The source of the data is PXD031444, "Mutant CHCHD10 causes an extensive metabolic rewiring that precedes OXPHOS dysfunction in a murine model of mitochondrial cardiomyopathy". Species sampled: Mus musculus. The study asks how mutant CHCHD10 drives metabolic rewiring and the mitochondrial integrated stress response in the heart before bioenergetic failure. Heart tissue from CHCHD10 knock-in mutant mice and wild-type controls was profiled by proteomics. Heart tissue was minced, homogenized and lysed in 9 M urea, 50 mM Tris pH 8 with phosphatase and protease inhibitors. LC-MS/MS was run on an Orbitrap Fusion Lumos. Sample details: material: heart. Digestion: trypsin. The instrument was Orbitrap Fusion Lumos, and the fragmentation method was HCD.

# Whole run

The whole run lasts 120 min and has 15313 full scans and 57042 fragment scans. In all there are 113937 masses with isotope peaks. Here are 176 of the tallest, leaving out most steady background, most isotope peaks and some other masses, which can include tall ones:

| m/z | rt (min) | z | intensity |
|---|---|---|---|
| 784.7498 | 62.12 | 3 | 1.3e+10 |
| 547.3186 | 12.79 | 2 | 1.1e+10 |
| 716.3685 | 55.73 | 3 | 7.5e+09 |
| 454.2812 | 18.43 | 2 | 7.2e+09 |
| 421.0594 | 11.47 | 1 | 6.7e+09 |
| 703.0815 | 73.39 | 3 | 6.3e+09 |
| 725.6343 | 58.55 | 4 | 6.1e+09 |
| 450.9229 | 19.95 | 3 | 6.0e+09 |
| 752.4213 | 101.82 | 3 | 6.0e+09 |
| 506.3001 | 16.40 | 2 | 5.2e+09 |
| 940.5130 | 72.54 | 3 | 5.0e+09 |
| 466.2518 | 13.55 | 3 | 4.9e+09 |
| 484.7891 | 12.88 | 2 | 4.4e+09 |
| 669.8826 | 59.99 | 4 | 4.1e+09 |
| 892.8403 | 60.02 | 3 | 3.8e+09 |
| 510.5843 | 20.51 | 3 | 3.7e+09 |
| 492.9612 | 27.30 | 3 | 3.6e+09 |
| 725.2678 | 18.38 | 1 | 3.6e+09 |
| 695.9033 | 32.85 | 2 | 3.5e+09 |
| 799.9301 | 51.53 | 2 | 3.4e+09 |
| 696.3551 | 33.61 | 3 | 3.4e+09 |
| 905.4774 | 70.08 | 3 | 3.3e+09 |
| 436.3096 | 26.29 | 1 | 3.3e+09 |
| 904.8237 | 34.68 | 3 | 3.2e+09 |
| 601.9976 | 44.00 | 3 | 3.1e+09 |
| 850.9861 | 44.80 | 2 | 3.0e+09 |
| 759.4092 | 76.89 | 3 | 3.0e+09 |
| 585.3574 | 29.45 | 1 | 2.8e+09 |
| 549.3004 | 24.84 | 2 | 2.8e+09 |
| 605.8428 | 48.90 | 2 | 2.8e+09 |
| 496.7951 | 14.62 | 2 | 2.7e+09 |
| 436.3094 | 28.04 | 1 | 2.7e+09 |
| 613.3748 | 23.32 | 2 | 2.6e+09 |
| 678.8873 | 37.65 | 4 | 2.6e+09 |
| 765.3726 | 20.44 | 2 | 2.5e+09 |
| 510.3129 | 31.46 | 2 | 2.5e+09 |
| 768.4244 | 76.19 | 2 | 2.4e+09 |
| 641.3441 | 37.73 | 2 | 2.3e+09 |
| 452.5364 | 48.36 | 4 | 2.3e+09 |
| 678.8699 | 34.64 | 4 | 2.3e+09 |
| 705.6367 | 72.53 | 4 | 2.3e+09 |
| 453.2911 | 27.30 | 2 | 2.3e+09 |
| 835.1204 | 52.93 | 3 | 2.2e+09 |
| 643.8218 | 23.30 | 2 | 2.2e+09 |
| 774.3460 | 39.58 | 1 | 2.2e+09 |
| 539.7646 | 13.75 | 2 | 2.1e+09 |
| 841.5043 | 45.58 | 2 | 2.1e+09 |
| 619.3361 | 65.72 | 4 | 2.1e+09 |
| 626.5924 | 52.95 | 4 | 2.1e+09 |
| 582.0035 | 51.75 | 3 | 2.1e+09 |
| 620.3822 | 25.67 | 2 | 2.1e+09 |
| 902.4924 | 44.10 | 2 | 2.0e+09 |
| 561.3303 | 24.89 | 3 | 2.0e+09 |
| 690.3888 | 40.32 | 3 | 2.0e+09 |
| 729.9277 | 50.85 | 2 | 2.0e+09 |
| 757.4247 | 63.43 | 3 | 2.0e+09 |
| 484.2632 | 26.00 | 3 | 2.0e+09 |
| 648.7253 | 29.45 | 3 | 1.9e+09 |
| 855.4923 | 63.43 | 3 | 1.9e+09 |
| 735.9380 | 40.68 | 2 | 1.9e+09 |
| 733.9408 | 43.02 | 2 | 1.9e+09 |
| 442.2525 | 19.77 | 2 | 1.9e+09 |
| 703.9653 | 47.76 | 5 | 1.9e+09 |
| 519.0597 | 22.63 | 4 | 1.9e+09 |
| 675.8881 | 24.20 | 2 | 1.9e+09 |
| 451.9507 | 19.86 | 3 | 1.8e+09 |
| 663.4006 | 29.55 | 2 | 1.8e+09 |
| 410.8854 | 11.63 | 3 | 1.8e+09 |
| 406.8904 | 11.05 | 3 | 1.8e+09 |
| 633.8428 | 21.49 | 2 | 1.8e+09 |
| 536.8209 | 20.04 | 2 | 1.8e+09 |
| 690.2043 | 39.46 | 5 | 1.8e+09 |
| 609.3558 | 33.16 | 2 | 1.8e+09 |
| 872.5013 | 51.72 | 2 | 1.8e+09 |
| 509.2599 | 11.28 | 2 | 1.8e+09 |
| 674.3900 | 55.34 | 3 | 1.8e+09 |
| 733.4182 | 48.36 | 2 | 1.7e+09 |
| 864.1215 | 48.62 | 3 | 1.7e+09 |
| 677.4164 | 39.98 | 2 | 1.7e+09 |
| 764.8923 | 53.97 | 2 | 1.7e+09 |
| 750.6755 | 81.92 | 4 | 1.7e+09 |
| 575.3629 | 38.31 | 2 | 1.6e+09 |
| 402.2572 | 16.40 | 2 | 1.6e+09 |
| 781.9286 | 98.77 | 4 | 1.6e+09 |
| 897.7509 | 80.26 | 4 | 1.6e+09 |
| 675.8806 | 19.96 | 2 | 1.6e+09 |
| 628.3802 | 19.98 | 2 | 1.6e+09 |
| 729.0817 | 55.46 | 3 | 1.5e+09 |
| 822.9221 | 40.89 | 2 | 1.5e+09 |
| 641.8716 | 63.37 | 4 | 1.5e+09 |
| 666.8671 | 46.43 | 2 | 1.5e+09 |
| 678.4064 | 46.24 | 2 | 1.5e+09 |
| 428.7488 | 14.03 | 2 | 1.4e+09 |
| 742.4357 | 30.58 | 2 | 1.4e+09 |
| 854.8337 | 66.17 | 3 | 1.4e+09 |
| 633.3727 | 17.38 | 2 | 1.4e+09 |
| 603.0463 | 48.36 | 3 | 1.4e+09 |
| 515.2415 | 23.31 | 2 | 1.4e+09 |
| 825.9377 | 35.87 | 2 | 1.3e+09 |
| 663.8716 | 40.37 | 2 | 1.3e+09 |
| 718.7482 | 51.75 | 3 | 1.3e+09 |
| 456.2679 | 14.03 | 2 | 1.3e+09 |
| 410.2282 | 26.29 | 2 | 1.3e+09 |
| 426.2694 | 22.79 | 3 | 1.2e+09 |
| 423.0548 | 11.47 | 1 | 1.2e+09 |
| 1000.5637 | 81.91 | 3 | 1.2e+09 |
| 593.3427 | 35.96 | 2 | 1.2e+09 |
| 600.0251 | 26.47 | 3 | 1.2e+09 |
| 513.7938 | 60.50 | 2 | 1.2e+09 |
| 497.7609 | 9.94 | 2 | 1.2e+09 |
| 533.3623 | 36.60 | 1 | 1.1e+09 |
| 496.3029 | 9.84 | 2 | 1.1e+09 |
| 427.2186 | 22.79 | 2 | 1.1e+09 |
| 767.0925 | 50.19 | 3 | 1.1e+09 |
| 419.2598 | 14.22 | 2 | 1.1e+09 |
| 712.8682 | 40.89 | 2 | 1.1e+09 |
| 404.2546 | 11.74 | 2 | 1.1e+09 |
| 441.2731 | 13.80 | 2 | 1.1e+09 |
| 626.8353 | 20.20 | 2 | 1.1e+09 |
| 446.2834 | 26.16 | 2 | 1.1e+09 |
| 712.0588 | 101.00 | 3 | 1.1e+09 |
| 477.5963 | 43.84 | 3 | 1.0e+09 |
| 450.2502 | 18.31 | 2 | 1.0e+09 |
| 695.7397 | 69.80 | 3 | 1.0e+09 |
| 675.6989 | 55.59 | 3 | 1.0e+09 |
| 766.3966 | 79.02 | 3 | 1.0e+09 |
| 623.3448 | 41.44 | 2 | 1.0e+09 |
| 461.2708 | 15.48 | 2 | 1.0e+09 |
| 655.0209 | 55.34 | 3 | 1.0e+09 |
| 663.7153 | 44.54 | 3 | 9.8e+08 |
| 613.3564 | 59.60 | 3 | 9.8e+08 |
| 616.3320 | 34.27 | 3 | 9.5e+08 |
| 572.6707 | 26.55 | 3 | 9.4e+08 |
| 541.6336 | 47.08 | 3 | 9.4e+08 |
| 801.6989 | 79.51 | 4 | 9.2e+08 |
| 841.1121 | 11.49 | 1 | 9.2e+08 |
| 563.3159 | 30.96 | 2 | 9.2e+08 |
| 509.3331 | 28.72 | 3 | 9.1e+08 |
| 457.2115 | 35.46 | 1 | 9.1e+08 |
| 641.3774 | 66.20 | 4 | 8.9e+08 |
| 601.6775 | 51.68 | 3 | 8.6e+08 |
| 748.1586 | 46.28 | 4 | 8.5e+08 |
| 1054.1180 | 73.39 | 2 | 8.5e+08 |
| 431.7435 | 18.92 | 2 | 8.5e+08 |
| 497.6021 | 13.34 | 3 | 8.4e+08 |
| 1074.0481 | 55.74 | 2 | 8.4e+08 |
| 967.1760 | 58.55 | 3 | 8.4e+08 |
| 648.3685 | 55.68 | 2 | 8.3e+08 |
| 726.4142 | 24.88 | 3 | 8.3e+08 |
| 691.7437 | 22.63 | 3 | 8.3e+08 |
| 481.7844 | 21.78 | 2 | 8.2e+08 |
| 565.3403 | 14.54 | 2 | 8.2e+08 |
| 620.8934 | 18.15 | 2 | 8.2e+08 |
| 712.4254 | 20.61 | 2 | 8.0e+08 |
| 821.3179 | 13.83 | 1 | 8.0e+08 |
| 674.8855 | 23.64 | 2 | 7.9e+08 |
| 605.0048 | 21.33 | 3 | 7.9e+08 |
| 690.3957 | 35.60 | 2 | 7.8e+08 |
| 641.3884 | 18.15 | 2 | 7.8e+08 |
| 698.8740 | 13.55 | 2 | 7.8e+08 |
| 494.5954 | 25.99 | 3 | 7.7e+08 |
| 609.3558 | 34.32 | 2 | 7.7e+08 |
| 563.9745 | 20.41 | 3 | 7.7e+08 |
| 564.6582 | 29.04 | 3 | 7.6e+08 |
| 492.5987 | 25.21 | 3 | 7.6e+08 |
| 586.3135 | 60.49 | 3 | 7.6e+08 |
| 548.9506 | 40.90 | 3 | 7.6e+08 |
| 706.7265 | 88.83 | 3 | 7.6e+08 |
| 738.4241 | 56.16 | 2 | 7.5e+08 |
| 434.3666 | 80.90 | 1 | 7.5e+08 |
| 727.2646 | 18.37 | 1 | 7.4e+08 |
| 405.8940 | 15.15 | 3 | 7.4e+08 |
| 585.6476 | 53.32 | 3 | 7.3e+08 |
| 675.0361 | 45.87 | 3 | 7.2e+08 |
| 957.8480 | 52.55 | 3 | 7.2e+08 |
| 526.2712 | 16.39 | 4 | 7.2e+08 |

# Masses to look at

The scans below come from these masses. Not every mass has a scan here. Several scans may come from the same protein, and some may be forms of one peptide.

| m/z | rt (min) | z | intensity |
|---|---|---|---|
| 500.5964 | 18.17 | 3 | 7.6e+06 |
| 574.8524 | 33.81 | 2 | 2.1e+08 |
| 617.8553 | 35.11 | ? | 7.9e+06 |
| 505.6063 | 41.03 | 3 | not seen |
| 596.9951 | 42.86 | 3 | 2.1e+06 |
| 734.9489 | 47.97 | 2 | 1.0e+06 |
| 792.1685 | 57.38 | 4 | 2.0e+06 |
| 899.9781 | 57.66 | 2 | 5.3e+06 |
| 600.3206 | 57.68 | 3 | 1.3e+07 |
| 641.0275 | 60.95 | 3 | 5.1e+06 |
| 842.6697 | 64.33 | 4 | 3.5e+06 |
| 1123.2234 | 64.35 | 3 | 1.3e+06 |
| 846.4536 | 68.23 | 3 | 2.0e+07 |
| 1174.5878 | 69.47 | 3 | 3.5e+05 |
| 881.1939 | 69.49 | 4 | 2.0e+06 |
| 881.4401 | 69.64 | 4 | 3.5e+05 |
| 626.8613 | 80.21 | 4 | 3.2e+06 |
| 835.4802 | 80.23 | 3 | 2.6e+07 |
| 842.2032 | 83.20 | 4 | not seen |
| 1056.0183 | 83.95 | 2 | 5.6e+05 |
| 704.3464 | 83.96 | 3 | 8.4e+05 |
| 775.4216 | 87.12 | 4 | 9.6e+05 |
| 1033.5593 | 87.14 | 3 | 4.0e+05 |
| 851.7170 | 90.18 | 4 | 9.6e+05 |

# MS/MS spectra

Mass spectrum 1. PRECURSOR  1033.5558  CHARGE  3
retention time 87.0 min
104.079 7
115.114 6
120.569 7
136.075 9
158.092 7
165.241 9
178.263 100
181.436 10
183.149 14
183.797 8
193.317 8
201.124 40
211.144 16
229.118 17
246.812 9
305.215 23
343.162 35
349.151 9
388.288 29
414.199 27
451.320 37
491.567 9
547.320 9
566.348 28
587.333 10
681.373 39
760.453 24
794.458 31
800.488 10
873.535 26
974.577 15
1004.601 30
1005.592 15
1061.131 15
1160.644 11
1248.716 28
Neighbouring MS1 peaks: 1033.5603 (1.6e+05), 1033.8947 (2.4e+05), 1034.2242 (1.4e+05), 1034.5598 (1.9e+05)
Peak assignments: 451.320 y1 | 566.348 y2 | 681.373 y3 | 794.458 y4 | 1004.601 y6 | 1248.716 y8 | 1061.131 y13 2+ | 229.118 b2 | 343.162 b3 | 414.199 b4 | 201.124 a2 | 183.149 int(LP-CO) | 211.144 int(LP) | 349.151 int(NAY) | 760.453 int(PTEK[TMTpro]) | 873.535 int(PTEK[TMTpro]L) | 136.075 imm(Y) | 305.215 cleaved tag
Peptide: DINAYNGETPTEK[TMTpro]LPFPIIDDK[TMTpro] [fairly high]
From: Peroxiredoxin-6 (Prdx6, O08709)

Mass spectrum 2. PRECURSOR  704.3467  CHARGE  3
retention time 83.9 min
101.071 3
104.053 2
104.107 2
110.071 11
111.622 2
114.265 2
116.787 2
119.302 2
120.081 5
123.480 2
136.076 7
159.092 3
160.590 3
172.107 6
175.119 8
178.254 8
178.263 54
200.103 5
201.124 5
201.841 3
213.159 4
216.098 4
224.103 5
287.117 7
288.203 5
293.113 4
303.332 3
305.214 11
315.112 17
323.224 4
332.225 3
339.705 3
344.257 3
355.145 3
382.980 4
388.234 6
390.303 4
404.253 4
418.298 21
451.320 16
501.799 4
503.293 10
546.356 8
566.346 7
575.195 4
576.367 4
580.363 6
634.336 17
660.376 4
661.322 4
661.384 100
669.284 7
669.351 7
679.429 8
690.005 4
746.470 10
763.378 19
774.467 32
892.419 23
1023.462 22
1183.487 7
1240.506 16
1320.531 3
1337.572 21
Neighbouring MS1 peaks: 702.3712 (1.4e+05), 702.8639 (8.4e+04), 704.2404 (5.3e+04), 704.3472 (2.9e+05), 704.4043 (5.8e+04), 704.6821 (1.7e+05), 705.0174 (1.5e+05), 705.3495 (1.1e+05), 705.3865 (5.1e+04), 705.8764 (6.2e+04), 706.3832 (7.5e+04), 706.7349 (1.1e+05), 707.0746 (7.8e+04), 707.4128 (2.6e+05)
Peak assignments: 175.119 y1 | 288.203 y2 | 503.293 y4 | 634.336 y5 | 763.378 y6 | 892.419 y7 | 1023.462 y8 | 1183.487 y9 | 1240.506 y10 | 1337.572 y11 | 669.284 y11 2+ | 418.298 b1 | 546.356 b2 | 661.384 b3 | 774.467 b4 | 1320.531 y11-NH3 | 390.303 a1 | 746.470 a4 | 216.098 int(TN) | 315.112 int(PGC[Carbamidomethyl]) | 575.195 int(PGC[Carbamidomethyl]ME) | 101.071 imm(Q) | 104.053 imm(M) | 305.214 cleaved tag
Peptide: [TMTpro]-LQDIPGC[Carbamidomethyl]MEEMTNLR [high]
From: Leucine-rich repeat-containing protein 39 (Lrrc39, Q8BGI7)

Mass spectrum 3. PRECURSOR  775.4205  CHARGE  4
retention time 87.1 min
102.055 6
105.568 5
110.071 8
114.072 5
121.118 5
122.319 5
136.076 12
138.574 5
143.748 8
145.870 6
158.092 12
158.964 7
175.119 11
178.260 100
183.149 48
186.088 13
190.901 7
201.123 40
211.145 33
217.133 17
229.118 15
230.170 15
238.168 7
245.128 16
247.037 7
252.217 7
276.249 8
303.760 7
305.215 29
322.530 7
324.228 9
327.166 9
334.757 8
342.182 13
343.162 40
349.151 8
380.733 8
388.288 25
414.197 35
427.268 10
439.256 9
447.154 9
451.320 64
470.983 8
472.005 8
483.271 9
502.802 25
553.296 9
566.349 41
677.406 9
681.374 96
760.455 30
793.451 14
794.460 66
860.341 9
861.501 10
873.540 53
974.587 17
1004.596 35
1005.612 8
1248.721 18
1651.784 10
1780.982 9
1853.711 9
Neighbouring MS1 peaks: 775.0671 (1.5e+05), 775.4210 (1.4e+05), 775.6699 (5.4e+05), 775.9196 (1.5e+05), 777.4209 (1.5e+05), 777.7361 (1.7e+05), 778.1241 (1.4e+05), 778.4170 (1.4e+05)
Same neutral mass as scan 1, at another charge and at about the same time. Shared peaks include scan 1's b3, b4, y1, y2, y3, y4, y6 and y8.
Peak assignments: 451.320 y1 | 566.349 y2 | 681.374 y3 | 794.460 y4 | 1004.596 y6 | 502.802 y6 2+ | 1248.721 y8 | 229.118 b2 | 343.162 b3 | 414.197 b4 | 860.341 b8-NH3 | 201.123 a2 | 158.092 int(NA-CO) | 183.149 int(LP-CO) | 186.088 int(NA) | 211.145 int(LP) | 217.133 int(PF-CO) | 245.128 int(PF) | 324.228 int(PII) | 342.182 int(PFP) | 349.151 int(NAY) | 439.256 int(PIID) | 760.455 int(PTEK[TMTpro]) | 873.540 int(PTEK[TMTpro]L) | 102.055 imm(E) | 136.076 imm(Y) | 305.215 cleaved tag
Peptide: DINAYNGETPTEK[TMTpro]LPFPIIDDK[TMTpro] [fairly high]
From: Peroxiredoxin-6 (Prdx6, O08709)

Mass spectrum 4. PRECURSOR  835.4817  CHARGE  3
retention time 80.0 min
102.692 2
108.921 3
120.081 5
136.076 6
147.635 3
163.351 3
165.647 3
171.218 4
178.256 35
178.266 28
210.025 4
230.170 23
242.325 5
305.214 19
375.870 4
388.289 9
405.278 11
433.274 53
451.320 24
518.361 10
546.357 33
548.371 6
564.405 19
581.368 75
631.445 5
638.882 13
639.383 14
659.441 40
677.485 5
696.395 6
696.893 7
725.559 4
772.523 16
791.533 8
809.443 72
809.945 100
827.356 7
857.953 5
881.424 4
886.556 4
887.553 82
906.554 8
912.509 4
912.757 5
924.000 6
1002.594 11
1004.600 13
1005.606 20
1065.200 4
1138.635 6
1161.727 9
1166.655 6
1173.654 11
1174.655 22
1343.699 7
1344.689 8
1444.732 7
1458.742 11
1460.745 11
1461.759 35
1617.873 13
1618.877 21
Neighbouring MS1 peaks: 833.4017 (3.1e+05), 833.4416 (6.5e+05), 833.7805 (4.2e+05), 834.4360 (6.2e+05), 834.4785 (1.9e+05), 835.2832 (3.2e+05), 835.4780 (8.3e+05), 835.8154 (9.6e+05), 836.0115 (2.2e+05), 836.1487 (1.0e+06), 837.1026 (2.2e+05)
Peak assignments: 451.320 y1 | 564.405 y2 | 677.485 y3 | 791.533 y4 | 906.554 y5 | 1161.727 y7 | 581.368 y7 2+ | 638.882 y8 2+ | 696.395 y9 2+ | 1617.873 y11 | 809.443 y11 2+ | 433.274 b1 | 546.357 b2 | 659.441 b3 | 772.523 b4 | 887.553 b5 | 1343.699 b9 | 857.953 y12-H2O 2+ | 405.278 a1 | 518.361 a2 | 631.445 a3 | 305.214 cleaved tag | 639.383 y8 2+ 13C | 696.893 y9 2+ 13C | 809.945 y11 2+ 13C | 1618.877 y11 13C
Peptide: [TMTpro]-QLLIDPEDDVRDNILK[TMTpro] [high]
From: Cadherin-2 (Cdh2, P15116) (or a close relative)

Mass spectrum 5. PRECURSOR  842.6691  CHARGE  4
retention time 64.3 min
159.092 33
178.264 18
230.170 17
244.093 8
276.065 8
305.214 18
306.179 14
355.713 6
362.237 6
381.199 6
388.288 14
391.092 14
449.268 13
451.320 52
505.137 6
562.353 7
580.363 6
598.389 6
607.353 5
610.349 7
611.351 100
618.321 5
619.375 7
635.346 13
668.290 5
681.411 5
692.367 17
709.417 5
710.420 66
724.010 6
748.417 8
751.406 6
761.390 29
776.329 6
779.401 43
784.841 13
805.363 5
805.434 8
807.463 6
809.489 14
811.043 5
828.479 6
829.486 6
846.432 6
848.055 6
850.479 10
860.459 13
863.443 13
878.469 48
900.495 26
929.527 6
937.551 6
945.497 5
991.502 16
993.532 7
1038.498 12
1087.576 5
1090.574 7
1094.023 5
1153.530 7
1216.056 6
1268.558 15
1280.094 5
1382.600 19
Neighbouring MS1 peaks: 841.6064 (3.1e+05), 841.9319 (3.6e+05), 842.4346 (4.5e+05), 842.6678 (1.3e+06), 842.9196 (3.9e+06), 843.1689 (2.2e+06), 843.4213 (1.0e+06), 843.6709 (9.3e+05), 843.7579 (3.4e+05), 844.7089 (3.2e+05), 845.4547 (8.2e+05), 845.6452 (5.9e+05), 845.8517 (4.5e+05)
Peak assignments: 451.320 y1 | 611.351 y2 | 306.179 y2 2+ | 710.420 y3 | 355.713 y3 2+ | 809.489 y4 | 937.551 y5 | 807.463 y8 2+ | 900.495 y10 2+ | 993.532 y11 2+ | 362.237 b1 | 449.268 b2 | 635.346 b3 | 692.367 b4 | 779.401 b5 | 878.469 b6 | 1038.498 b7 | 1153.530 b8 | 1268.558 b9 | 1382.600 b10 | 1094.023 b14 2+ | 1216.056 b16 2+ | 1280.094 b17 2+ | 761.390 b5-H2O | 860.459 b6-H2O | 607.353 a3 | 751.406 a5 | 850.479 a6 | 244.093 int(DQ) | 276.065 int(C[Carbamidomethyl]D) | 391.092 int(C[Carbamidomethyl]DD) | 505.137 int(C[Carbamidomethyl]DDN) | 562.353 int(EK[TMTpro]) | 619.375 int(GEK[TMTpro]) | 748.417 int(GEK[TMTpro]E) | 805.434 int(K[TMTpro]EDQ) | 159.092 imm(W) | 305.214 cleaved tag
Peptide: [TMTpro]-GSWGSVC[Carbamidomethyl]DDNWGEK[TMTpro]EDQVVC[Carbamidomethyl]K[TMTpro] [high]
From: CD5 antigen-like (Cd5l, Q9QWK4)

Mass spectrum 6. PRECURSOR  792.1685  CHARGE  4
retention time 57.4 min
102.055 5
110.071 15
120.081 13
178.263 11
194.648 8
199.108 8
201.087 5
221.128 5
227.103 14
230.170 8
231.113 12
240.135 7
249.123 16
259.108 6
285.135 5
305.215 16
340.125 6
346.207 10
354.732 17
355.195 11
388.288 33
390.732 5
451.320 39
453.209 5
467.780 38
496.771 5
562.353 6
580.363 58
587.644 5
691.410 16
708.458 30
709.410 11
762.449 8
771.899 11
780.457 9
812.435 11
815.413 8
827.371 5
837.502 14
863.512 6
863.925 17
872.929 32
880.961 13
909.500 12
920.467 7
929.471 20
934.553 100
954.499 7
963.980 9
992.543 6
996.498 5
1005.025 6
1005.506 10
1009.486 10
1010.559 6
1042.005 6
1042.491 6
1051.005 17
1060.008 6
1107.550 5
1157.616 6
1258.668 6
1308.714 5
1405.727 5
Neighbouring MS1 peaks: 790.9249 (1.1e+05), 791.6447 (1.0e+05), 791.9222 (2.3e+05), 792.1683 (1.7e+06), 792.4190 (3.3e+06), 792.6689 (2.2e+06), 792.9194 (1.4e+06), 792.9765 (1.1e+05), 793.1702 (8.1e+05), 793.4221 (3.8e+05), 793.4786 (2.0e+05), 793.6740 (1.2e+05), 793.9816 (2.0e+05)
Peak assignments: 451.320 y1 | 580.363 y2 | 780.457 y4 | 390.732 y4 2+ | 909.500 y5 | 1157.616 y7 | 1005.025 b10 2+ | 562.353 y2-H2O | 762.449 y4-H2O | 110.071 imm(H) | 120.081 imm(F)
Peptide: [TMTpro]-EM[Oxidation]QK[TMTpro]PQWYRHTFEEAEK[TMTpro] [very low]; else [TMTpro]-EMQK[TMTpro]PQWYRH[Oxidation]TFEEAEK[TMTpro] [very low]; else [TMTpro]-EMQK[TMTpro]PQW[Oxidation]YRHTFEEAEK[TMTpro] [very low]
The site of the modification is ambiguous.
From: Serine/threonine-protein kinase mTOR (Mtor, Q9JLN9), if the peptide is right

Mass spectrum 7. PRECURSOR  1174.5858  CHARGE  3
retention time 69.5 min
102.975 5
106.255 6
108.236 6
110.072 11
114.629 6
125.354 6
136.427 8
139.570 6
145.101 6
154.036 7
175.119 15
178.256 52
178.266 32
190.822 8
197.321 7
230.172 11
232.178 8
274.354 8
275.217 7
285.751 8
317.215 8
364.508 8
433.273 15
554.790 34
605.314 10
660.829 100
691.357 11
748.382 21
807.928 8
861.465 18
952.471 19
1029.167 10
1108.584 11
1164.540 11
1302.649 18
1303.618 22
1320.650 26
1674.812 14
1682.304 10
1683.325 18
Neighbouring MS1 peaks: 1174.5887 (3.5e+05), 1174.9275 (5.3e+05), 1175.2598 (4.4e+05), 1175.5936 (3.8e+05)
Peak assignments: 175.119 y1 | 952.471 y7 | 1108.584 y8 | 554.790 y8 2+ | 1320.650 y10 | 660.829 y10 2+ | 433.273 b1 | 691.357 b3 | 748.382 b4 | 861.465 b5 | 1302.649 y10-H2O | 1303.618 y10-NH3 | 605.314 b9-H2O 2+ | 110.072 imm(H)
Peptide: [TMTpro]-QEEGLHAGTMLTTLTAQDPDRYMQQNIR [fairly high]
From: Cadherin-2 (Cdh2, P15116)

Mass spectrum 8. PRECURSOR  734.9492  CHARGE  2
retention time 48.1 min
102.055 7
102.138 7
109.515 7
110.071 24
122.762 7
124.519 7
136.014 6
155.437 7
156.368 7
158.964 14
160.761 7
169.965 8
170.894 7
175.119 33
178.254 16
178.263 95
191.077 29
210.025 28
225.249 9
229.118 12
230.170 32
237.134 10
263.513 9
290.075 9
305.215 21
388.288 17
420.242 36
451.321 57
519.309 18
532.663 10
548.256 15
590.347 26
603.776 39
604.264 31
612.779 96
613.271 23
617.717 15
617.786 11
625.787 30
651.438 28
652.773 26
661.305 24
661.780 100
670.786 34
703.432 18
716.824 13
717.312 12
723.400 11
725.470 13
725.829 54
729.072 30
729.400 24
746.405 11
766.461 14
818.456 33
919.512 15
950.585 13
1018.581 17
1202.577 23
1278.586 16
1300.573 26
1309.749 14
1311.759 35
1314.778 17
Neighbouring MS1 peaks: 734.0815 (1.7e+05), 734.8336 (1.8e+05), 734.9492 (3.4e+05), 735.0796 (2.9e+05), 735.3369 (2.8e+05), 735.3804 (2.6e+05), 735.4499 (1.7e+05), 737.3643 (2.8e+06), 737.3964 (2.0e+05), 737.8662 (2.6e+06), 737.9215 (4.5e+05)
Peak assignments: 451.321 y1 | 651.438 y3 | 766.461 y4 | 950.585 y6 | 420.242 b1 | 519.309 b2 | 590.347 b3 | 703.432 b4 | 818.456 b5 | 919.512 b6 | 1018.581 b7 | 305.215 cleaved tag
Peptide: [TMTpro]-DVAIDTVK[TMTpro] [high]
From: Synaptojanin-2 (Synj2, Q9D2G5)

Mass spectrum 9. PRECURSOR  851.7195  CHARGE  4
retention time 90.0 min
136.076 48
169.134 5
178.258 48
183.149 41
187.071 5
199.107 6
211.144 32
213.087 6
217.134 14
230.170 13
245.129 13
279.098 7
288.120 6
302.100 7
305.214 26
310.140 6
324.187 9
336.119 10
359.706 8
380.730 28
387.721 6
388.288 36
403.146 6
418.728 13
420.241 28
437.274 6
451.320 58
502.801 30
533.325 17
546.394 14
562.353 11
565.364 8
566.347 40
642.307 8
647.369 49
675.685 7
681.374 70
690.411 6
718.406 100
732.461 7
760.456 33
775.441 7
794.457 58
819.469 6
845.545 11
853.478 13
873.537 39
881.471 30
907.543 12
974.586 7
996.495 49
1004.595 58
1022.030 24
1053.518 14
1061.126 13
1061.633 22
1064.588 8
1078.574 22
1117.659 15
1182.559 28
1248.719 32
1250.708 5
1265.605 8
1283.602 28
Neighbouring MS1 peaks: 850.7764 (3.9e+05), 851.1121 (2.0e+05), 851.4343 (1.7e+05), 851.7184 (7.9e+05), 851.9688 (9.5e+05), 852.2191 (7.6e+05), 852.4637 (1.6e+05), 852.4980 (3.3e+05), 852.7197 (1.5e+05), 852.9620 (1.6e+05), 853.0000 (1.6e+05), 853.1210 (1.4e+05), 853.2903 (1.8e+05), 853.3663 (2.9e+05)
Compared with scan 3, this peptide measures about 305.20 Da heavier. Shared peaks include that scan's y1, y2, y3, y4, y6, y6 2+ and y8.
Peak assignments: 451.320 y1 | 566.347 y2 | 681.374 y3 | 794.457 y4 | 907.543 y5 | 1004.595 y6 | 502.801 y6 2+ | 1248.719 y8 | 1061.126 y13 2+ | 420.241 b1 | 533.325 b2 | 647.369 b3 | 718.406 b4 | 881.471 b5 | 996.495 b6 | 1053.518 b7 | 1182.559 b8 | 1283.602 b9 | 1022.030 b13 2+ | 1078.574 b14 2+ | 1265.605 b9-H2O | 690.411 a4 | 853.478 a5 | 183.149 int(LP-CO) | 187.071 int(GE) | 199.107 int(TP) | 211.144 int(LP) | 217.134 int(PF-CO) | 245.129 int(PF) | 279.098 int(YN[Deamidated]) | 288.120 int(GET) | 302.100 int(N[Deamidated]GE) | 336.119 int(YN[Deamidated]G) | 403.146 int(N[Deamidated]GET) | 546.394 int(K[TMTpro]L) | 562.353 int(EK[TMTpro]) | 760.456 int(PTEK[TMTpro]) | 873.537 int(PTEK[TMTpro]L) | 136.076 imm(Y) | 305.214 cleaved tag | 1061.633 y13 2+ 13C
Peptide: [TMTpro]-DINAYN[Deamidated]GETPTEK[TMTpro]LPFPIIDDK[TMTpro] [high]
From: Peroxiredoxin-6 (Prdx6, O08709)

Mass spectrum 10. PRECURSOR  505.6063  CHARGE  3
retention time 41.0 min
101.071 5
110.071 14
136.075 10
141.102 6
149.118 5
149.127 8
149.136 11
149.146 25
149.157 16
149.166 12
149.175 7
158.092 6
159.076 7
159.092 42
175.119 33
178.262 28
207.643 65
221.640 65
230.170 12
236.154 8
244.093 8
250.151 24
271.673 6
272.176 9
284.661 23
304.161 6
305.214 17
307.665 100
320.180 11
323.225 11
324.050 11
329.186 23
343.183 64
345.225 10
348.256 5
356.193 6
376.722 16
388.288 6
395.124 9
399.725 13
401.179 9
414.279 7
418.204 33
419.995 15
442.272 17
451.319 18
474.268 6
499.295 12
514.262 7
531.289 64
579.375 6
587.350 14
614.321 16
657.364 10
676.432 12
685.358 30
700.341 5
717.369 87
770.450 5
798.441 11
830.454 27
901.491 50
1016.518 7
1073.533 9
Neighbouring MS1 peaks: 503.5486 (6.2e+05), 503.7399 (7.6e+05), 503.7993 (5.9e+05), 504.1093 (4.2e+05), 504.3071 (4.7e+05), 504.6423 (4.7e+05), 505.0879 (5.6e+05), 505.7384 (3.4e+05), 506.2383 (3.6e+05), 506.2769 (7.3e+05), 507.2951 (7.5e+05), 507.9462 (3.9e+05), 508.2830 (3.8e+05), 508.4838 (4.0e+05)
Peak assignments: 175.119 y1 | 304.161 y2 | 418.204 y3 | 531.289 y4 | 717.369 y5 | 830.454 y6 | 901.491 y7 | 1016.518 y8 | 1073.533 y9 | 442.272 b1 | 221.640 b1 2+ | 499.295 b2 | 250.151 b2 2+ | 614.321 b3 | 307.665 b3 2+ | 685.358 b4 | 343.183 b4 2+ | 798.441 b5 | 399.725 b5 2+ | 158.092 y1-NH3 | 401.179 y3-NH3 | 514.262 y4-NH3 | 700.341 y5-NH3 | 414.279 a1 | 657.364 a4 | 770.450 a5 | 244.093 int(NE) | 110.071 imm(H) | 159.092 imm(W) | 305.214 cleaved tag
Peptide: [TMTpro]-HGN[Deamidated]ALWLNER [high]
From: Propionyl-CoA carboxylase alpha chain, mitochondrial (Pcca, Q91ZA3)

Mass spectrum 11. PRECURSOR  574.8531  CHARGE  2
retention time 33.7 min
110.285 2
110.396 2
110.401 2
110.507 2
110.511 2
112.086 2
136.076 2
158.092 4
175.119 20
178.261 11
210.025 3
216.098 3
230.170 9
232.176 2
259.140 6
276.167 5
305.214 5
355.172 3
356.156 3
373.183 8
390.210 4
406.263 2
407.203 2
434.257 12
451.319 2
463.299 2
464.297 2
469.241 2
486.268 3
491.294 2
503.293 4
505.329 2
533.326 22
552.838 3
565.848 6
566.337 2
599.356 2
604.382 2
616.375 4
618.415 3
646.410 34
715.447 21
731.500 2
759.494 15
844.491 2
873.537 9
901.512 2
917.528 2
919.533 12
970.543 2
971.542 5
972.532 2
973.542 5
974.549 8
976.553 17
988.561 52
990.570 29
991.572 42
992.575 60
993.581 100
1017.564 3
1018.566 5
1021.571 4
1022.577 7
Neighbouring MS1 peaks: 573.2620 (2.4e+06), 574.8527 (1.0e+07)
Peak assignments: 175.119 y1 | 276.167 y2 | 390.210 y3 | 503.293 y4 | 616.375 y5 | 715.447 y6 | 434.257 b1 | 533.326 b2 | 646.410 b3 | 759.494 b4 | 873.537 b5 | 158.092 y1-NH3 | 259.140 y2-NH3 | 373.183 y3-NH3 | 486.268 y4-NH3 | 599.356 y5-NH3 | 406.263 a1 | 505.329 a2 | 618.415 a3 | 731.500 a4 | 565.848 precursor-H2O 2+ | 566.337 precursor-NH3 2+ | 112.086 imm(R-NH3) | 305.214 cleaved tag
Peptide: [TMTpro]-EVIINTR [high]
From: Propionyl-CoA carboxylase alpha chain, mitochondrial (Pcca, Q91ZA3)

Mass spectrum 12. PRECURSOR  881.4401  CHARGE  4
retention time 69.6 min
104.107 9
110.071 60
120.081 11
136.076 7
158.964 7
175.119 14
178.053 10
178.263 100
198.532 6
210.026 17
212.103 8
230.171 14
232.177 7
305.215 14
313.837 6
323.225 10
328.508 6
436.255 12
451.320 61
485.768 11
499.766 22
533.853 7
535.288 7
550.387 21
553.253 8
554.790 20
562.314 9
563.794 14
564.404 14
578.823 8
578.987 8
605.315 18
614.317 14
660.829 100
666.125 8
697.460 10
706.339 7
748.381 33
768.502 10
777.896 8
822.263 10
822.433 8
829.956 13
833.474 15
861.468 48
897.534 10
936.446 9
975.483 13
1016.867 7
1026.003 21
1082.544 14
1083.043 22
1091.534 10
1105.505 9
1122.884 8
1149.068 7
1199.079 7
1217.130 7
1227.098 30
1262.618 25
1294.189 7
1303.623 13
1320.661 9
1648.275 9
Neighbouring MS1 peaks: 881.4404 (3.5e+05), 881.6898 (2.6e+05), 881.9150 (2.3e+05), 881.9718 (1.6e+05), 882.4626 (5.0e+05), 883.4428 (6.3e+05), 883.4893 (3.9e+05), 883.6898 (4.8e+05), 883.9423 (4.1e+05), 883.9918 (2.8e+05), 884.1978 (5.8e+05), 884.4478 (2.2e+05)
Peak assignments: 175.119 y1 | 554.790 y8 2+ | 1320.661 y10 | 660.829 y10 2+ | 975.483 y16 2+ | 1026.003 y17 2+ | 1082.544 y18 2+ | 1227.098 y21 2+ | 1262.618 y22 2+ | 562.314 b2 | 748.381 b4 | 861.468 b5 | 499.766 b6 2+ | 535.288 b7 2+ | 563.794 b8 2+ | 614.317 b9 2+ | 1091.534 y8-NH3 | 1303.623 y10-NH3 | 605.315 b9-H2O 2+ | 777.896 b12-H2O 2+ | 1199.079 b20-NH3 2+ | 833.474 a5 | 110.071 imm(H) | 136.076 imm(Y) | 305.215 cleaved tag | 1083.043 y18 2+ 13C
Peptide: [TMTpro]-QEEGLHAGTMLTTLTAQDPDRYMQQNIR picked at isotope +1 [fairly high]
From: Cadherin-2 (Cdh2, P15116)

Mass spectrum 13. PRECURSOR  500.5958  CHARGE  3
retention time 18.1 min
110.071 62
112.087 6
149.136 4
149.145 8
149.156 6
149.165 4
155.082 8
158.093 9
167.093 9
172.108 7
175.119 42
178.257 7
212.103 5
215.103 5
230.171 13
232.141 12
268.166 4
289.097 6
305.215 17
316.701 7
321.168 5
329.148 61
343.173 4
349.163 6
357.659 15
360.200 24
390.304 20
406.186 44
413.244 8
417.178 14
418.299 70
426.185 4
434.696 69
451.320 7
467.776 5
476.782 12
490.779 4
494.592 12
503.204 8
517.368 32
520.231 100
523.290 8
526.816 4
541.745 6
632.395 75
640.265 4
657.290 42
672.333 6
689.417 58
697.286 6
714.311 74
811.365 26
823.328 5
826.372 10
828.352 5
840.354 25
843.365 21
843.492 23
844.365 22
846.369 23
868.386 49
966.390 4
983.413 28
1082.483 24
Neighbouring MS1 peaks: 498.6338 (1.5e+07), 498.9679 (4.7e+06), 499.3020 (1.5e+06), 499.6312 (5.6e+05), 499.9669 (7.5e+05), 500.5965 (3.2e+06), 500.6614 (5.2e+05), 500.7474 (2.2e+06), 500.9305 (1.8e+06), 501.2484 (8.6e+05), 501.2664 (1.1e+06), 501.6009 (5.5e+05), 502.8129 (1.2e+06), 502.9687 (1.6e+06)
Peak assignments: 175.119 y1 | 232.141 y2 | 360.200 y3 | 520.231 y4 | 657.290 y5 | 329.148 y5 2+ | 714.311 y6 | 357.659 y6 2+ | 811.365 y7 | 406.186 y7 2+ | 868.386 y8 | 434.696 y8 2+ | 983.413 y9 | 1082.483 y10 | 541.745 y10 2+ | 418.299 b1 | 517.368 b2 | 632.395 b3 | 689.417 b4 | 843.492 b6 | 490.779 b7 2+ | 158.093 y1-NH3 | 343.173 y3-NH3 | 503.204 y4-NH3 | 640.265 y5-NH3 | 697.286 y6-NH3 | 426.185 y8-NH3 2+ | 966.390 y9-NH3 | 390.304 a1 | 494.592 precursor-H2O 3+ | 155.082 int(GP) | 212.103 int(GPG) | 215.103 int(VD) | 289.097 int(C[Carbamidomethyl]Q) | 349.163 int(GPGH) | 110.071 imm(H) | 112.087 imm(R-NH3) | 305.215 cleaved tag
Peptide: [TMTpro]-LVDGPGHC[Carbamidomethyl]QGR [high]
From: CD5 antigen-like (Cd5l, Q9QWK4)

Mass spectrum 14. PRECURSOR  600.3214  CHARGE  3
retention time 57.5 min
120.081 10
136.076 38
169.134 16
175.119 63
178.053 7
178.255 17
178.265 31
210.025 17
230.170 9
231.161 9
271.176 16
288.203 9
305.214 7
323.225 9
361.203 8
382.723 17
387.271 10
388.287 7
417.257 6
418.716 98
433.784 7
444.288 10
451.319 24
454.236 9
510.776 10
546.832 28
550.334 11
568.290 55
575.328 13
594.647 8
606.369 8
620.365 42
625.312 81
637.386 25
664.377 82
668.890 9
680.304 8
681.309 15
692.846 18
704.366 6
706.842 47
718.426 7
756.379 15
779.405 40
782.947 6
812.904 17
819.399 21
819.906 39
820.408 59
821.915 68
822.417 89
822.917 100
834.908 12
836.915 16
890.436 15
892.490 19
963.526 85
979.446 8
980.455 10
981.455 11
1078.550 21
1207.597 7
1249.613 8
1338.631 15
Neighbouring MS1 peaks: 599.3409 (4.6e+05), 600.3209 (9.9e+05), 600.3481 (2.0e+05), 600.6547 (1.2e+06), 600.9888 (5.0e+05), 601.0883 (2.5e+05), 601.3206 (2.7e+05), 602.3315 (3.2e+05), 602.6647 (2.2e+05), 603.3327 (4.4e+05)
Peak assignments: 175.119 y1 | 288.203 y2 | 387.271 y3 | 550.334 y4 | 664.377 y5 | 779.405 y6 | 892.490 y7 | 963.526 y8 | 1078.550 y9 | 1207.597 y10 | 1338.631 y11 | 231.161 b1 2+ | 361.203 b3 2+ | 418.716 b4 2+ | 454.236 b5 2+ | 510.776 b6 2+ | 568.290 b7 2+ | 1249.613 b8 | 625.312 b8 2+ | 706.842 b9 2+ | 756.379 b10 2+ | 271.176 y2-NH3 | 575.328 b2-NH3 | 704.366 b3-NH3 | 819.399 b4-NH3 | 890.436 b5-NH3 | 594.647 precursor-NH3 3+ | 136.076 imm(Y) | 305.214 cleaved tag
Peptide: [TMTpro]-RMEDALDNYVIR [high]
From: Propionyl-CoA carboxylase alpha chain, mitochondrial (Pcca, Q91ZA3)

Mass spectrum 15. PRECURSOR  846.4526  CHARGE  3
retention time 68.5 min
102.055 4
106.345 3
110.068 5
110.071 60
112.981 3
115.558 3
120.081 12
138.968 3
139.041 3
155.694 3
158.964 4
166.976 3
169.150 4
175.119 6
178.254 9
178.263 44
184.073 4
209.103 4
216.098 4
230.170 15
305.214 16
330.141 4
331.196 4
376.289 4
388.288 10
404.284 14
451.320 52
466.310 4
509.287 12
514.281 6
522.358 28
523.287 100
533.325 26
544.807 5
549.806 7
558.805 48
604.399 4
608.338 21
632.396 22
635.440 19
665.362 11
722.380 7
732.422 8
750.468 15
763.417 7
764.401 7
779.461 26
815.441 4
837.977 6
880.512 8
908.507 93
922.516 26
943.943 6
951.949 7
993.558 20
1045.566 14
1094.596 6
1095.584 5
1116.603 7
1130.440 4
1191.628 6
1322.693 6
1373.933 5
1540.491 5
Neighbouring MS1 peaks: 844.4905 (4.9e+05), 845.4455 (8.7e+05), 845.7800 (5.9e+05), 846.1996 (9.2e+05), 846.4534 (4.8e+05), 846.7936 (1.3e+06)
Peak assignments: 451.320 y1 | 522.358 y2 | 635.440 y3 | 750.468 y4 | 922.516 y6 | 993.558 y7 | 1094.596 y8 | 1322.693 y10 | 815.441 y13 2+ | 404.284 b1 | 533.325 b2 | 632.396 b3 | 779.461 b4 | 908.507 b5 | 1045.566 b6 | 523.287 b6 2+ | 1116.603 b7 | 558.805 b7 2+ | 608.338 b8 2+ | 665.362 b9 2+ | 722.380 b10 2+ | 1191.628 y9-NH3 | 514.281 b6-H2O 2+ | 549.806 b7-H2O 2+ | 764.401 b11-NH3 2+ | 376.289 a1 | 604.399 a3 | 880.512 a5 | 209.103 int(HA) | 216.098 int(NT) | 330.141 int(NNT) | 102.055 imm(E) | 110.071 imm(H) | 120.081 imm(F) | 305.214 cleaved tag
Peptide: [TMTpro]-VEVFEHAVNNTAGDDLAK[TMTpro] [high]
From: Serine/threonine-protein kinase mTOR (Mtor, Q9JLN9)

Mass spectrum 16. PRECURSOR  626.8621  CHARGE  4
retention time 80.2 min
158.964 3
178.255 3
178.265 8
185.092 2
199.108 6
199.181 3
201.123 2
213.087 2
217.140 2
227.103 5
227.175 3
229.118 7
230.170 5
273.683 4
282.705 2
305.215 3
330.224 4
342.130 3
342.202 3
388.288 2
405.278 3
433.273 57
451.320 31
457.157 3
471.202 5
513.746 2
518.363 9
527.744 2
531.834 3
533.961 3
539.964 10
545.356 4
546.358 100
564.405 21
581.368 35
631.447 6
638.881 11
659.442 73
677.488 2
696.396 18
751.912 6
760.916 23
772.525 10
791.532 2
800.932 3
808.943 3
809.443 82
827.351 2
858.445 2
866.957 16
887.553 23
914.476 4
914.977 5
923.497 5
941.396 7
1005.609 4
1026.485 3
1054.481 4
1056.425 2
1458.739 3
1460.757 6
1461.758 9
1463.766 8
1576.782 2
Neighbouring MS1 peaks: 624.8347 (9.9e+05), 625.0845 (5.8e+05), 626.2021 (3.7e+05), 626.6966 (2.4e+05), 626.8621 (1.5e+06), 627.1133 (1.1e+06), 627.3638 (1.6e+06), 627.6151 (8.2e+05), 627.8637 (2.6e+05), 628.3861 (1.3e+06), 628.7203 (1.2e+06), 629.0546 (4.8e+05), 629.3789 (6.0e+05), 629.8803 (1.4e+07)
Same neutral mass as scan 4, in a different charge state and at about the same time. Shared peaks include that scan's y1, y2, y3, y4, y7 2+, y8 2+, y9 2+ and y11 2+.
Peak assignments: 451.320 y1 | 564.405 y2 | 282.705 y2 2+ | 677.488 y3 | 791.532 y4 | 531.834 y6 2+ | 581.368 y7 2+ | 638.881 y8 2+ | 696.396 y9 2+ | 760.916 y10 2+ | 809.443 y11 2+ | 539.964 y11 3+ | 866.957 y12 2+ | 923.497 y13 2+ | 433.273 b1 | 546.358 b2 | 659.442 b3 | 772.525 b4 | 887.553 b5 | 914.476 b13 2+ | 751.912 y10-H2O 2+ | 800.932 y11-NH3 2+ | 858.445 y12-NH3 2+ | 914.977 y13-NH3 2+ | 405.278 a1 | 518.363 a2 | 631.447 a3 | 185.092 int(DP-CO) | 199.108 int(PE-CO) | 199.181 int(LL-CO) | 201.123 int(ID-CO) | 213.087 int(DP) | 227.103 int(PE) | 227.175 int(LL) | 229.118 int(ID) | 342.130 int(DPE) | 342.202 int(LID) | 457.157 int(DPED) | 305.215 cleaved tag
Peptide: [TMTpro]-QLLIDPEDDVRDNILK[TMTpro] [high]
From: Cadherin-2 (Cdh2, P15116) (or a close relative)

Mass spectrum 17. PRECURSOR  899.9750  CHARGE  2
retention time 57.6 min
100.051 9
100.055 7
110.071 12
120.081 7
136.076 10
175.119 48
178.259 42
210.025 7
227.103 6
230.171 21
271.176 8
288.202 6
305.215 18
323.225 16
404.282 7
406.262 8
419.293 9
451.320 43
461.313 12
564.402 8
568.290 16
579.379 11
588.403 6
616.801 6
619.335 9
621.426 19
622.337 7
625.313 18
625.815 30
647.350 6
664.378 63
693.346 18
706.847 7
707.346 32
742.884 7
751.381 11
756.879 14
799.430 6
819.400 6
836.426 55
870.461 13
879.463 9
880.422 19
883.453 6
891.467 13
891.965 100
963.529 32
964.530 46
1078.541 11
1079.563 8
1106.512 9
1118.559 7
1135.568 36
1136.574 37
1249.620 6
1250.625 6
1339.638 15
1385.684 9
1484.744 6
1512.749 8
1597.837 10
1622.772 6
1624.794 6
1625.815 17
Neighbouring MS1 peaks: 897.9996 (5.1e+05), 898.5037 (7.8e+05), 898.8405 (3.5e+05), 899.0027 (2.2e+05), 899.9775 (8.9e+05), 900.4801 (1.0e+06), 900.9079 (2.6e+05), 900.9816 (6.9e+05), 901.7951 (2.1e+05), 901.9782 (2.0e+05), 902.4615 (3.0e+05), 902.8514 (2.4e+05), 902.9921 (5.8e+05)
Same neutral mass as scan 14, at another charge and at about the same time. Shared peaks include scan 14's b8, b8 2+, b9 2+, y1, y2, y5, y8 and y9.
Peak assignments: 175.119 y1 | 288.202 y2 | 664.378 y5 | 963.529 y8 | 1078.541 y9 | 461.313 b1 | 836.426 b4 | 1135.568 b7 | 568.290 b7 2+ | 1249.620 b8 | 625.313 b8 2+ | 706.847 b9 2+ | 271.176 y2-NH3 | 647.350 y5-NH3 | 819.400 b4-NH3 | 1118.559 b7-NH3 | 616.801 b8-NH3 2+ | 891.467 precursor-NH3 2+ | 136.076 imm(Y) | 305.215 cleaved tag | 1136.574 b7 13C | 1250.625 b8 13C
Peptide: [TMTpro]-RMEDALDNYVIR [high]
From: Propionyl-CoA carboxylase alpha chain, mitochondrial (Pcca, Q91ZA3)

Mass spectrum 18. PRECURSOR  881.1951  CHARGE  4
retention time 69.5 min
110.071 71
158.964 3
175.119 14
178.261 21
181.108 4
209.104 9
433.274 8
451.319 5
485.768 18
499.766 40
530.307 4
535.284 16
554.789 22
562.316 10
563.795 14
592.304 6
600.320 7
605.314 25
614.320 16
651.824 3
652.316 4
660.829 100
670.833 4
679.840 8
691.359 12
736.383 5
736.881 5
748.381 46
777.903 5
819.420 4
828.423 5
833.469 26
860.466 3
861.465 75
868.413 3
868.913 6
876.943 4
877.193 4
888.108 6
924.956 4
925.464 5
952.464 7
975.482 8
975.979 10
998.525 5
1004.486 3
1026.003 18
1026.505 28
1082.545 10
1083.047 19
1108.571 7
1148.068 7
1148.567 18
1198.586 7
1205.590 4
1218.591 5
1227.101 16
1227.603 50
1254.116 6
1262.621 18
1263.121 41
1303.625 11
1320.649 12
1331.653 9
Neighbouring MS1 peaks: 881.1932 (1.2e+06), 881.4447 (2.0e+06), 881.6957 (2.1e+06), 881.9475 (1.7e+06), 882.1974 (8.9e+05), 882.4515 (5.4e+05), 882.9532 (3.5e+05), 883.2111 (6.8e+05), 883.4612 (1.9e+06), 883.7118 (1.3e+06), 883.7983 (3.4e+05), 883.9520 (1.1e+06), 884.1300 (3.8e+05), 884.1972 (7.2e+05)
The same neutral mass as scan 7, at another charge and at about the same time. The peaks in common include that scan's b4, b5, y1, y7, y8, y8 2+, y10 and y10 2+.
Peak assignments: 175.119 y1 | 530.307 y4 | 952.464 y7 | 1108.571 y8 | 554.789 y8 2+ | 1320.649 y10 | 660.829 y10 2+ | 868.413 y14 2+ | 924.956 y15 2+ | 975.482 y16 2+ | 1026.003 y17 2+ | 1082.545 y18 2+ | 1148.068 y19 2+ | 1198.586 y20 2+ | 1227.101 y21 2+ | 1262.621 y22 2+ | 925.464 y24 3+ | 433.274 b1 | 562.316 b2 | 691.359 b3 | 748.381 b4 | 861.465 b5 | 998.525 b6 | 499.766 b6 2+ | 535.284 b7 2+ | 563.795 b8 2+ | 614.320 b9 2+ | 679.840 b10 2+ | 736.383 b11 2+ | 1205.590 y9-H2O | 1303.625 y10-NH3 | 651.824 y10-H2O 2+ | 652.316 y10-NH3 2+ | 1218.591 y21-NH3 2+ | 1254.116 y22-NH3 2+ | 605.314 b9-H2O 2+ | 670.833 b10-H2O 2+ | 777.903 b12-H2O 2+ | 828.423 b13-H2O 2+ | 833.469 a5 | 876.943 precursor-NH3 4+ | 181.108 int(HA-CO) | 209.104 int(HA) | 110.071 imm(H) | 736.881 b11 2+ 13C | 868.913 y14 2+ 13C | 877.193 precursor-NH3 4+ 13C | 975.979 y16 2+ 13C | 1026.505 y17 2+ 13C | 1083.047 y18 2+ 13C | 1148.567 y19 2+ 13C | 1263.121 y22 2+ 13C
Peptide: [TMTpro]-QEEGLHAGTMLTTLTAQDPDRYMQQNIR [high]
From: Cadherin-2 (Cdh2, P15116)

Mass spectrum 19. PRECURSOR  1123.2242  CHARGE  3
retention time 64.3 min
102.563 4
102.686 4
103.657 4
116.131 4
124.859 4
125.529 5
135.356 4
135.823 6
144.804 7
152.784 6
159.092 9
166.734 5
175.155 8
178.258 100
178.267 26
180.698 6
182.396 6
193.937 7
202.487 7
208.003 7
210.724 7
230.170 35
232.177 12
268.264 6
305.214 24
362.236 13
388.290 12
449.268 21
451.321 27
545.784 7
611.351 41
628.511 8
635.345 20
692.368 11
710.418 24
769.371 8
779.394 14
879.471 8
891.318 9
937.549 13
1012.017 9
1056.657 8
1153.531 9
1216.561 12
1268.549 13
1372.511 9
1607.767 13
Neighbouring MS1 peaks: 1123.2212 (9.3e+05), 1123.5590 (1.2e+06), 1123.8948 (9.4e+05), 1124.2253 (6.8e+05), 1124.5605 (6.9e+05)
The same neutral mass as scan 5, at another charge and at about the same time. The peaks in common include that scan's b4, b5, b8, b9, y1, y2, y3 and y5.
Peak assignments: 451.321 y1 | 611.351 y2 | 710.418 y3 | 937.549 y5 | 362.236 b1 | 449.268 b2 | 635.345 b3 | 692.368 b4 | 779.394 b5 | 1153.531 b8 | 1268.549 b9 | 159.092 imm(W) | 305.214 cleaved tag
Peptide: [TMTpro]-GSWGSVC[Carbamidomethyl]DDNWGEK[TMTpro]EDQVVC[Carbamidomethyl]K[TMTpro] [high]
From: CD5 antigen-like (Cd5l, Q9QWK4)

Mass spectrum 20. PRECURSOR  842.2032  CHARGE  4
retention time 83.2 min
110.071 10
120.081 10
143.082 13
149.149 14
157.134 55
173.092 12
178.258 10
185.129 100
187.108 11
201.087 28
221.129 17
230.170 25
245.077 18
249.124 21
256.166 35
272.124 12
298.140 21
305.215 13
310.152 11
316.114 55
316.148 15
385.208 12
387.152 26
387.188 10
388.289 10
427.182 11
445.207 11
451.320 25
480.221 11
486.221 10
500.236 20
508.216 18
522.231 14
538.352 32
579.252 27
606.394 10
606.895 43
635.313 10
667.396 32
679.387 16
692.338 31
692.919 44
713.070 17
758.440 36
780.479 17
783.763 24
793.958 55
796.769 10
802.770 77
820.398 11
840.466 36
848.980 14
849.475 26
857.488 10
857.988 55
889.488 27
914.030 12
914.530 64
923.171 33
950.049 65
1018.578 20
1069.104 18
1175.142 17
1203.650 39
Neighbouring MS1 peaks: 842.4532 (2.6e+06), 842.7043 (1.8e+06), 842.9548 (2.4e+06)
Peak assignments: 451.320 y1 | 538.352 y2 | 667.396 y3 | 780.479 y4 | 606.895 y5 2+ | 692.919 y7 2+ | 758.440 y8 2+ | 793.958 y9 2+ | 857.988 y10 2+ | 914.530 y11 2+ | 950.049 y12 2+ | 1018.578 y13 2+ | 679.387 y13 3+ | 1069.104 y14 2+ | 713.070 y14 3+ | 1175.142 y16 2+ | 783.763 y16 3+ | 1203.650 y17 2+ | 802.770 y17 3+ | 840.466 y18 3+ | 889.488 y19 3+ | 923.171 y20 3+ | 185.129 b2 | 256.166 b3 | 385.208 b4 | 500.236 b5 | 848.980 y10-H2O 2+ | 849.475 y10-NH3 2+ | 157.134 a2 | 143.082 int(AA) | 173.092 int(AE-CO) | 201.087 int(AE) | 221.129 int(TF-CO) | 245.077 int(ED) | 249.124 int(TF) | 272.124 int(AAE) | 298.140 int(DVT-H2O) | 310.152 int(THA) | 316.114 int(AED) | 316.148 int(DVT) | 387.152 int(AAED) | 522.231 int(PDTHA) | 635.313 int(PDTHAI) | 110.071 imm(H) | 120.081 imm(F) | 305.215 cleaved tag
Peptide: LAAEDVTFIGPDTHAIQAMGDK[TMTpro]IESK[TMTpro] [high]
From: Propionyl-CoA carboxylase alpha chain, mitochondrial (Pcca, Q91ZA3)

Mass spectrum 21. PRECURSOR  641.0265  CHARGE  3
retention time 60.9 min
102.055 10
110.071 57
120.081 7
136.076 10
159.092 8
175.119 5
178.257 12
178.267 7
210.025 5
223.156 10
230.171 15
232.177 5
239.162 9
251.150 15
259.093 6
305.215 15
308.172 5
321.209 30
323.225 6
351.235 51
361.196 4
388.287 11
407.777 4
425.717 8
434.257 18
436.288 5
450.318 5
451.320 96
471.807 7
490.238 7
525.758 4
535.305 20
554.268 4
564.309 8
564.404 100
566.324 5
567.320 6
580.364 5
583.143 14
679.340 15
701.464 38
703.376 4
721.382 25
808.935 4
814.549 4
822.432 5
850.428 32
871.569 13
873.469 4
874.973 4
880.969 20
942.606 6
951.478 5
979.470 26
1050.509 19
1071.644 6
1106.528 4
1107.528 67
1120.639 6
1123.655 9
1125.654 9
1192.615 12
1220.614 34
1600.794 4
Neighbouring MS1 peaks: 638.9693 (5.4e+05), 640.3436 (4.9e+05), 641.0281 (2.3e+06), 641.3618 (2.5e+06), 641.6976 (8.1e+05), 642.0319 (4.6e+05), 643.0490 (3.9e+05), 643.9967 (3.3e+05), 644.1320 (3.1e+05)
Peak assignments: 451.320 y1 | 564.404 y2 | 701.464 y3 | 351.235 y3 2+ | 814.549 y4 | 407.777 y4 2+ | 871.569 y5 | 436.288 y5 2+ | 942.606 y6 | 471.807 y6 2+ | 1071.644 y7 | 434.257 b1 | 535.305 b2 | 721.382 b3 | 850.428 b4 | 979.470 b5 | 1050.509 b6 | 1107.528 b7 | 1220.614 b8 | 679.340 b9 2+ | 703.376 b3-H2O | 822.432 a4 | 951.478 a5 | 1192.615 a8 | 223.156 int(LH-CO) | 251.150 int(LH) | 259.093 int(EE) | 308.172 int(GLH) | 102.055 imm(E) | 110.071 imm(H) | 159.092 imm(W) | 305.215 cleaved tag
Peptide: [TMTpro]-ETWEEAGLHLK[TMTpro] [high]
From: Nucleotide triphosphate diphosphatase NUDT15 (Nudt15, Q8BG93)

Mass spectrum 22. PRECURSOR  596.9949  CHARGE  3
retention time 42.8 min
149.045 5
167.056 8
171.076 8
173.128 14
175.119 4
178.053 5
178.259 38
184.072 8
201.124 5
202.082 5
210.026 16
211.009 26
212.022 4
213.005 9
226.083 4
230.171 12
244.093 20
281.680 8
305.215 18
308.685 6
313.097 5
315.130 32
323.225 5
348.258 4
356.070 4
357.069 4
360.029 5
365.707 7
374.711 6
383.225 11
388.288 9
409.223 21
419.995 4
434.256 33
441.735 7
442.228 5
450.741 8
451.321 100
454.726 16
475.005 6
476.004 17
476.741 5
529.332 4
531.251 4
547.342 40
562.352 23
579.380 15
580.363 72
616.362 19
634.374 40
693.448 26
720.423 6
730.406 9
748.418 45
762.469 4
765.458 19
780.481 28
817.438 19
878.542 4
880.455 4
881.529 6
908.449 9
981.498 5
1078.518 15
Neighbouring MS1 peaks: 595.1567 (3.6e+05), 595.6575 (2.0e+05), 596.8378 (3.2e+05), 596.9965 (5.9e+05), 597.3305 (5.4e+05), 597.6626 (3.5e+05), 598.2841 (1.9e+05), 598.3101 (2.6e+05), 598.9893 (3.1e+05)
Peak assignments: 451.321 y1 | 580.363 y2 | 693.448 y3 | 780.481 y4 | 881.529 y5 | 434.256 b1 | 547.342 b2 | 634.374 b3 | 748.418 b4 | 908.449 b5 | 562.352 y2-H2O | 281.680 y2-H2O 2+ | 762.469 y4-H2O | 529.332 b2-H2O | 616.362 b3-H2O | 730.406 b4-H2O | 1078.518 b7-H2O | 720.423 a4 | 880.455 a5 | 173.128 int(LS-CO) | 184.072 int(SN-H2O) | 201.124 int(LS) | 202.082 int(SN) | 305.215 cleaved tag
Peptide: [TMTpro]-ELSNC[Carbamidomethyl]TSLEK[TMTpro] [high]
From: Leucine-rich repeat-containing protein 39 (Lrrc39, Q8BGI7)

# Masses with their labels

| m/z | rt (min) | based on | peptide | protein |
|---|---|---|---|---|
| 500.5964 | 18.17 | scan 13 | [TMTpro]-LVDGPGHC[Carbamidomethyl]QGR | Cd5l |
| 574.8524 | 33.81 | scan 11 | [TMTpro]-EVIINTR | Pcca |
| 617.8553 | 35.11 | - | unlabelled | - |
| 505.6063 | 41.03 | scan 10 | [TMTpro]-HGN[Deamidated]ALWLNER | Pcca |
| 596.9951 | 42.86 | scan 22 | [TMTpro]-ELSNC[Carbamidomethyl]TSLEK[TMTpro] | Lrrc39 |
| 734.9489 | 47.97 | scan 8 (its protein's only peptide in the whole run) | [TMTpro]-DVAIDTVK[TMTpro] | Synj2 (rests on one peptide) |
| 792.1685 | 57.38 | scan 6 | [TMTpro]-EM[Oxidation]QK[TMTpro]PQWYRHTFEEAEK[TMTpro] (only a guess) | Mtor, if the peptide is right |
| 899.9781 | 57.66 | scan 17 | [TMTpro]-RMEDALDNYVIR | Pcca |
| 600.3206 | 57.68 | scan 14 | [TMTpro]-RMEDALDNYVIR | Pcca |
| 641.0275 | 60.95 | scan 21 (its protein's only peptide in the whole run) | [TMTpro]-ETWEEAGLHLK[TMTpro] | Nudt15 (rests on one peptide) |
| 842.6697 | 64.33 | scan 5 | [TMTpro]-GSWGSVC[Carbamidomethyl]DDNWGEK[TMTpro]EDQVVC[Carbamidomethyl]K[TMTpro] | Cd5l |
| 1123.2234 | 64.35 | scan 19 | [TMTpro]-GSWGSVC[Carbamidomethyl]DDNWGEK[TMTpro]EDQVVC[Carbamidomethyl]K[TMTpro] | Cd5l |
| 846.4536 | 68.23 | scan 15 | [TMTpro]-VEVFEHAVNNTAGDDLAK[TMTpro] | Mtor |
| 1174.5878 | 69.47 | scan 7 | [TMTpro]-QEEGLHAGTMLTTLTAQDPDRYMQQNIR | Cdh2 |
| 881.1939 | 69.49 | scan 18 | [TMTpro]-QEEGLHAGTMLTTLTAQDPDRYMQQNIR | Cdh2 |
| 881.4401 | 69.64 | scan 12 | [TMTpro]-QEEGLHAGTMLTTLTAQDPDRYMQQNIR picked at isotope +1 | Cdh2 |
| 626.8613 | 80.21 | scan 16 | [TMTpro]-QLLIDPEDDVRDNILK[TMTpro] | Cdh2 (or a close relative) |
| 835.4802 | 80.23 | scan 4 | [TMTpro]-QLLIDPEDDVRDNILK[TMTpro] | Cdh2 (or a close relative) |
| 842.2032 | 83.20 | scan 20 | LAAEDVTFIGPDTHAIQAMGDK[TMTpro]IESK[TMTpro] | Pcca |
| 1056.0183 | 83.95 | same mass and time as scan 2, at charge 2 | [TMTpro]-LQDIPGC[Carbamidomethyl]MEEMTNLR | Lrrc39 |
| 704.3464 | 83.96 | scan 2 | [TMTpro]-LQDIPGC[Carbamidomethyl]MEEMTNLR | Lrrc39 |
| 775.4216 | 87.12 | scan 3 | DINAYNGETPTEK[TMTpro]LPFPIIDDK[TMTpro] | Prdx6 |
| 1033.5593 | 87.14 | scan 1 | DINAYNGETPTEK[TMTpro]LPFPIIDDK[TMTpro] | Prdx6 |
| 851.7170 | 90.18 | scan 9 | [TMTpro]-DINAYN[Deamidated]GETPTEK[TMTpro]LPFPIIDDK[TMTpro] | Prdx6 |

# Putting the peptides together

- Scans 2 and 22: 2 peptides of Leucine-rich repeat-containing protein 39 (Lrrc39, Q8BGI7). These scans cover residues 147-156 and 257-271 of its 337 residues.
- Scans 4, 7, 12, 16 and 18: 2 peptides of Cadherin-2 (Cdh2, P15116). These scans cover residues 506-533 and 757-772 of its 906 residues. 1 of the peptides could also come from a close relative.
- Scans 5, 13 and 19: 2 peptides of CD5 antigen-like (Cd5l, Q9QWK4). These scans cover residues 143-153 and 265-285 of its 352 residues.
- Scans 10, 11, 14, 17 and 20: 4 peptides of Propionyl-CoA carboxylase alpha chain, mitochondrial (Pcca, Q91ZA3). These scans cover residues 152-177, 275-284, 461-472 and 483-489 of its 724 residues.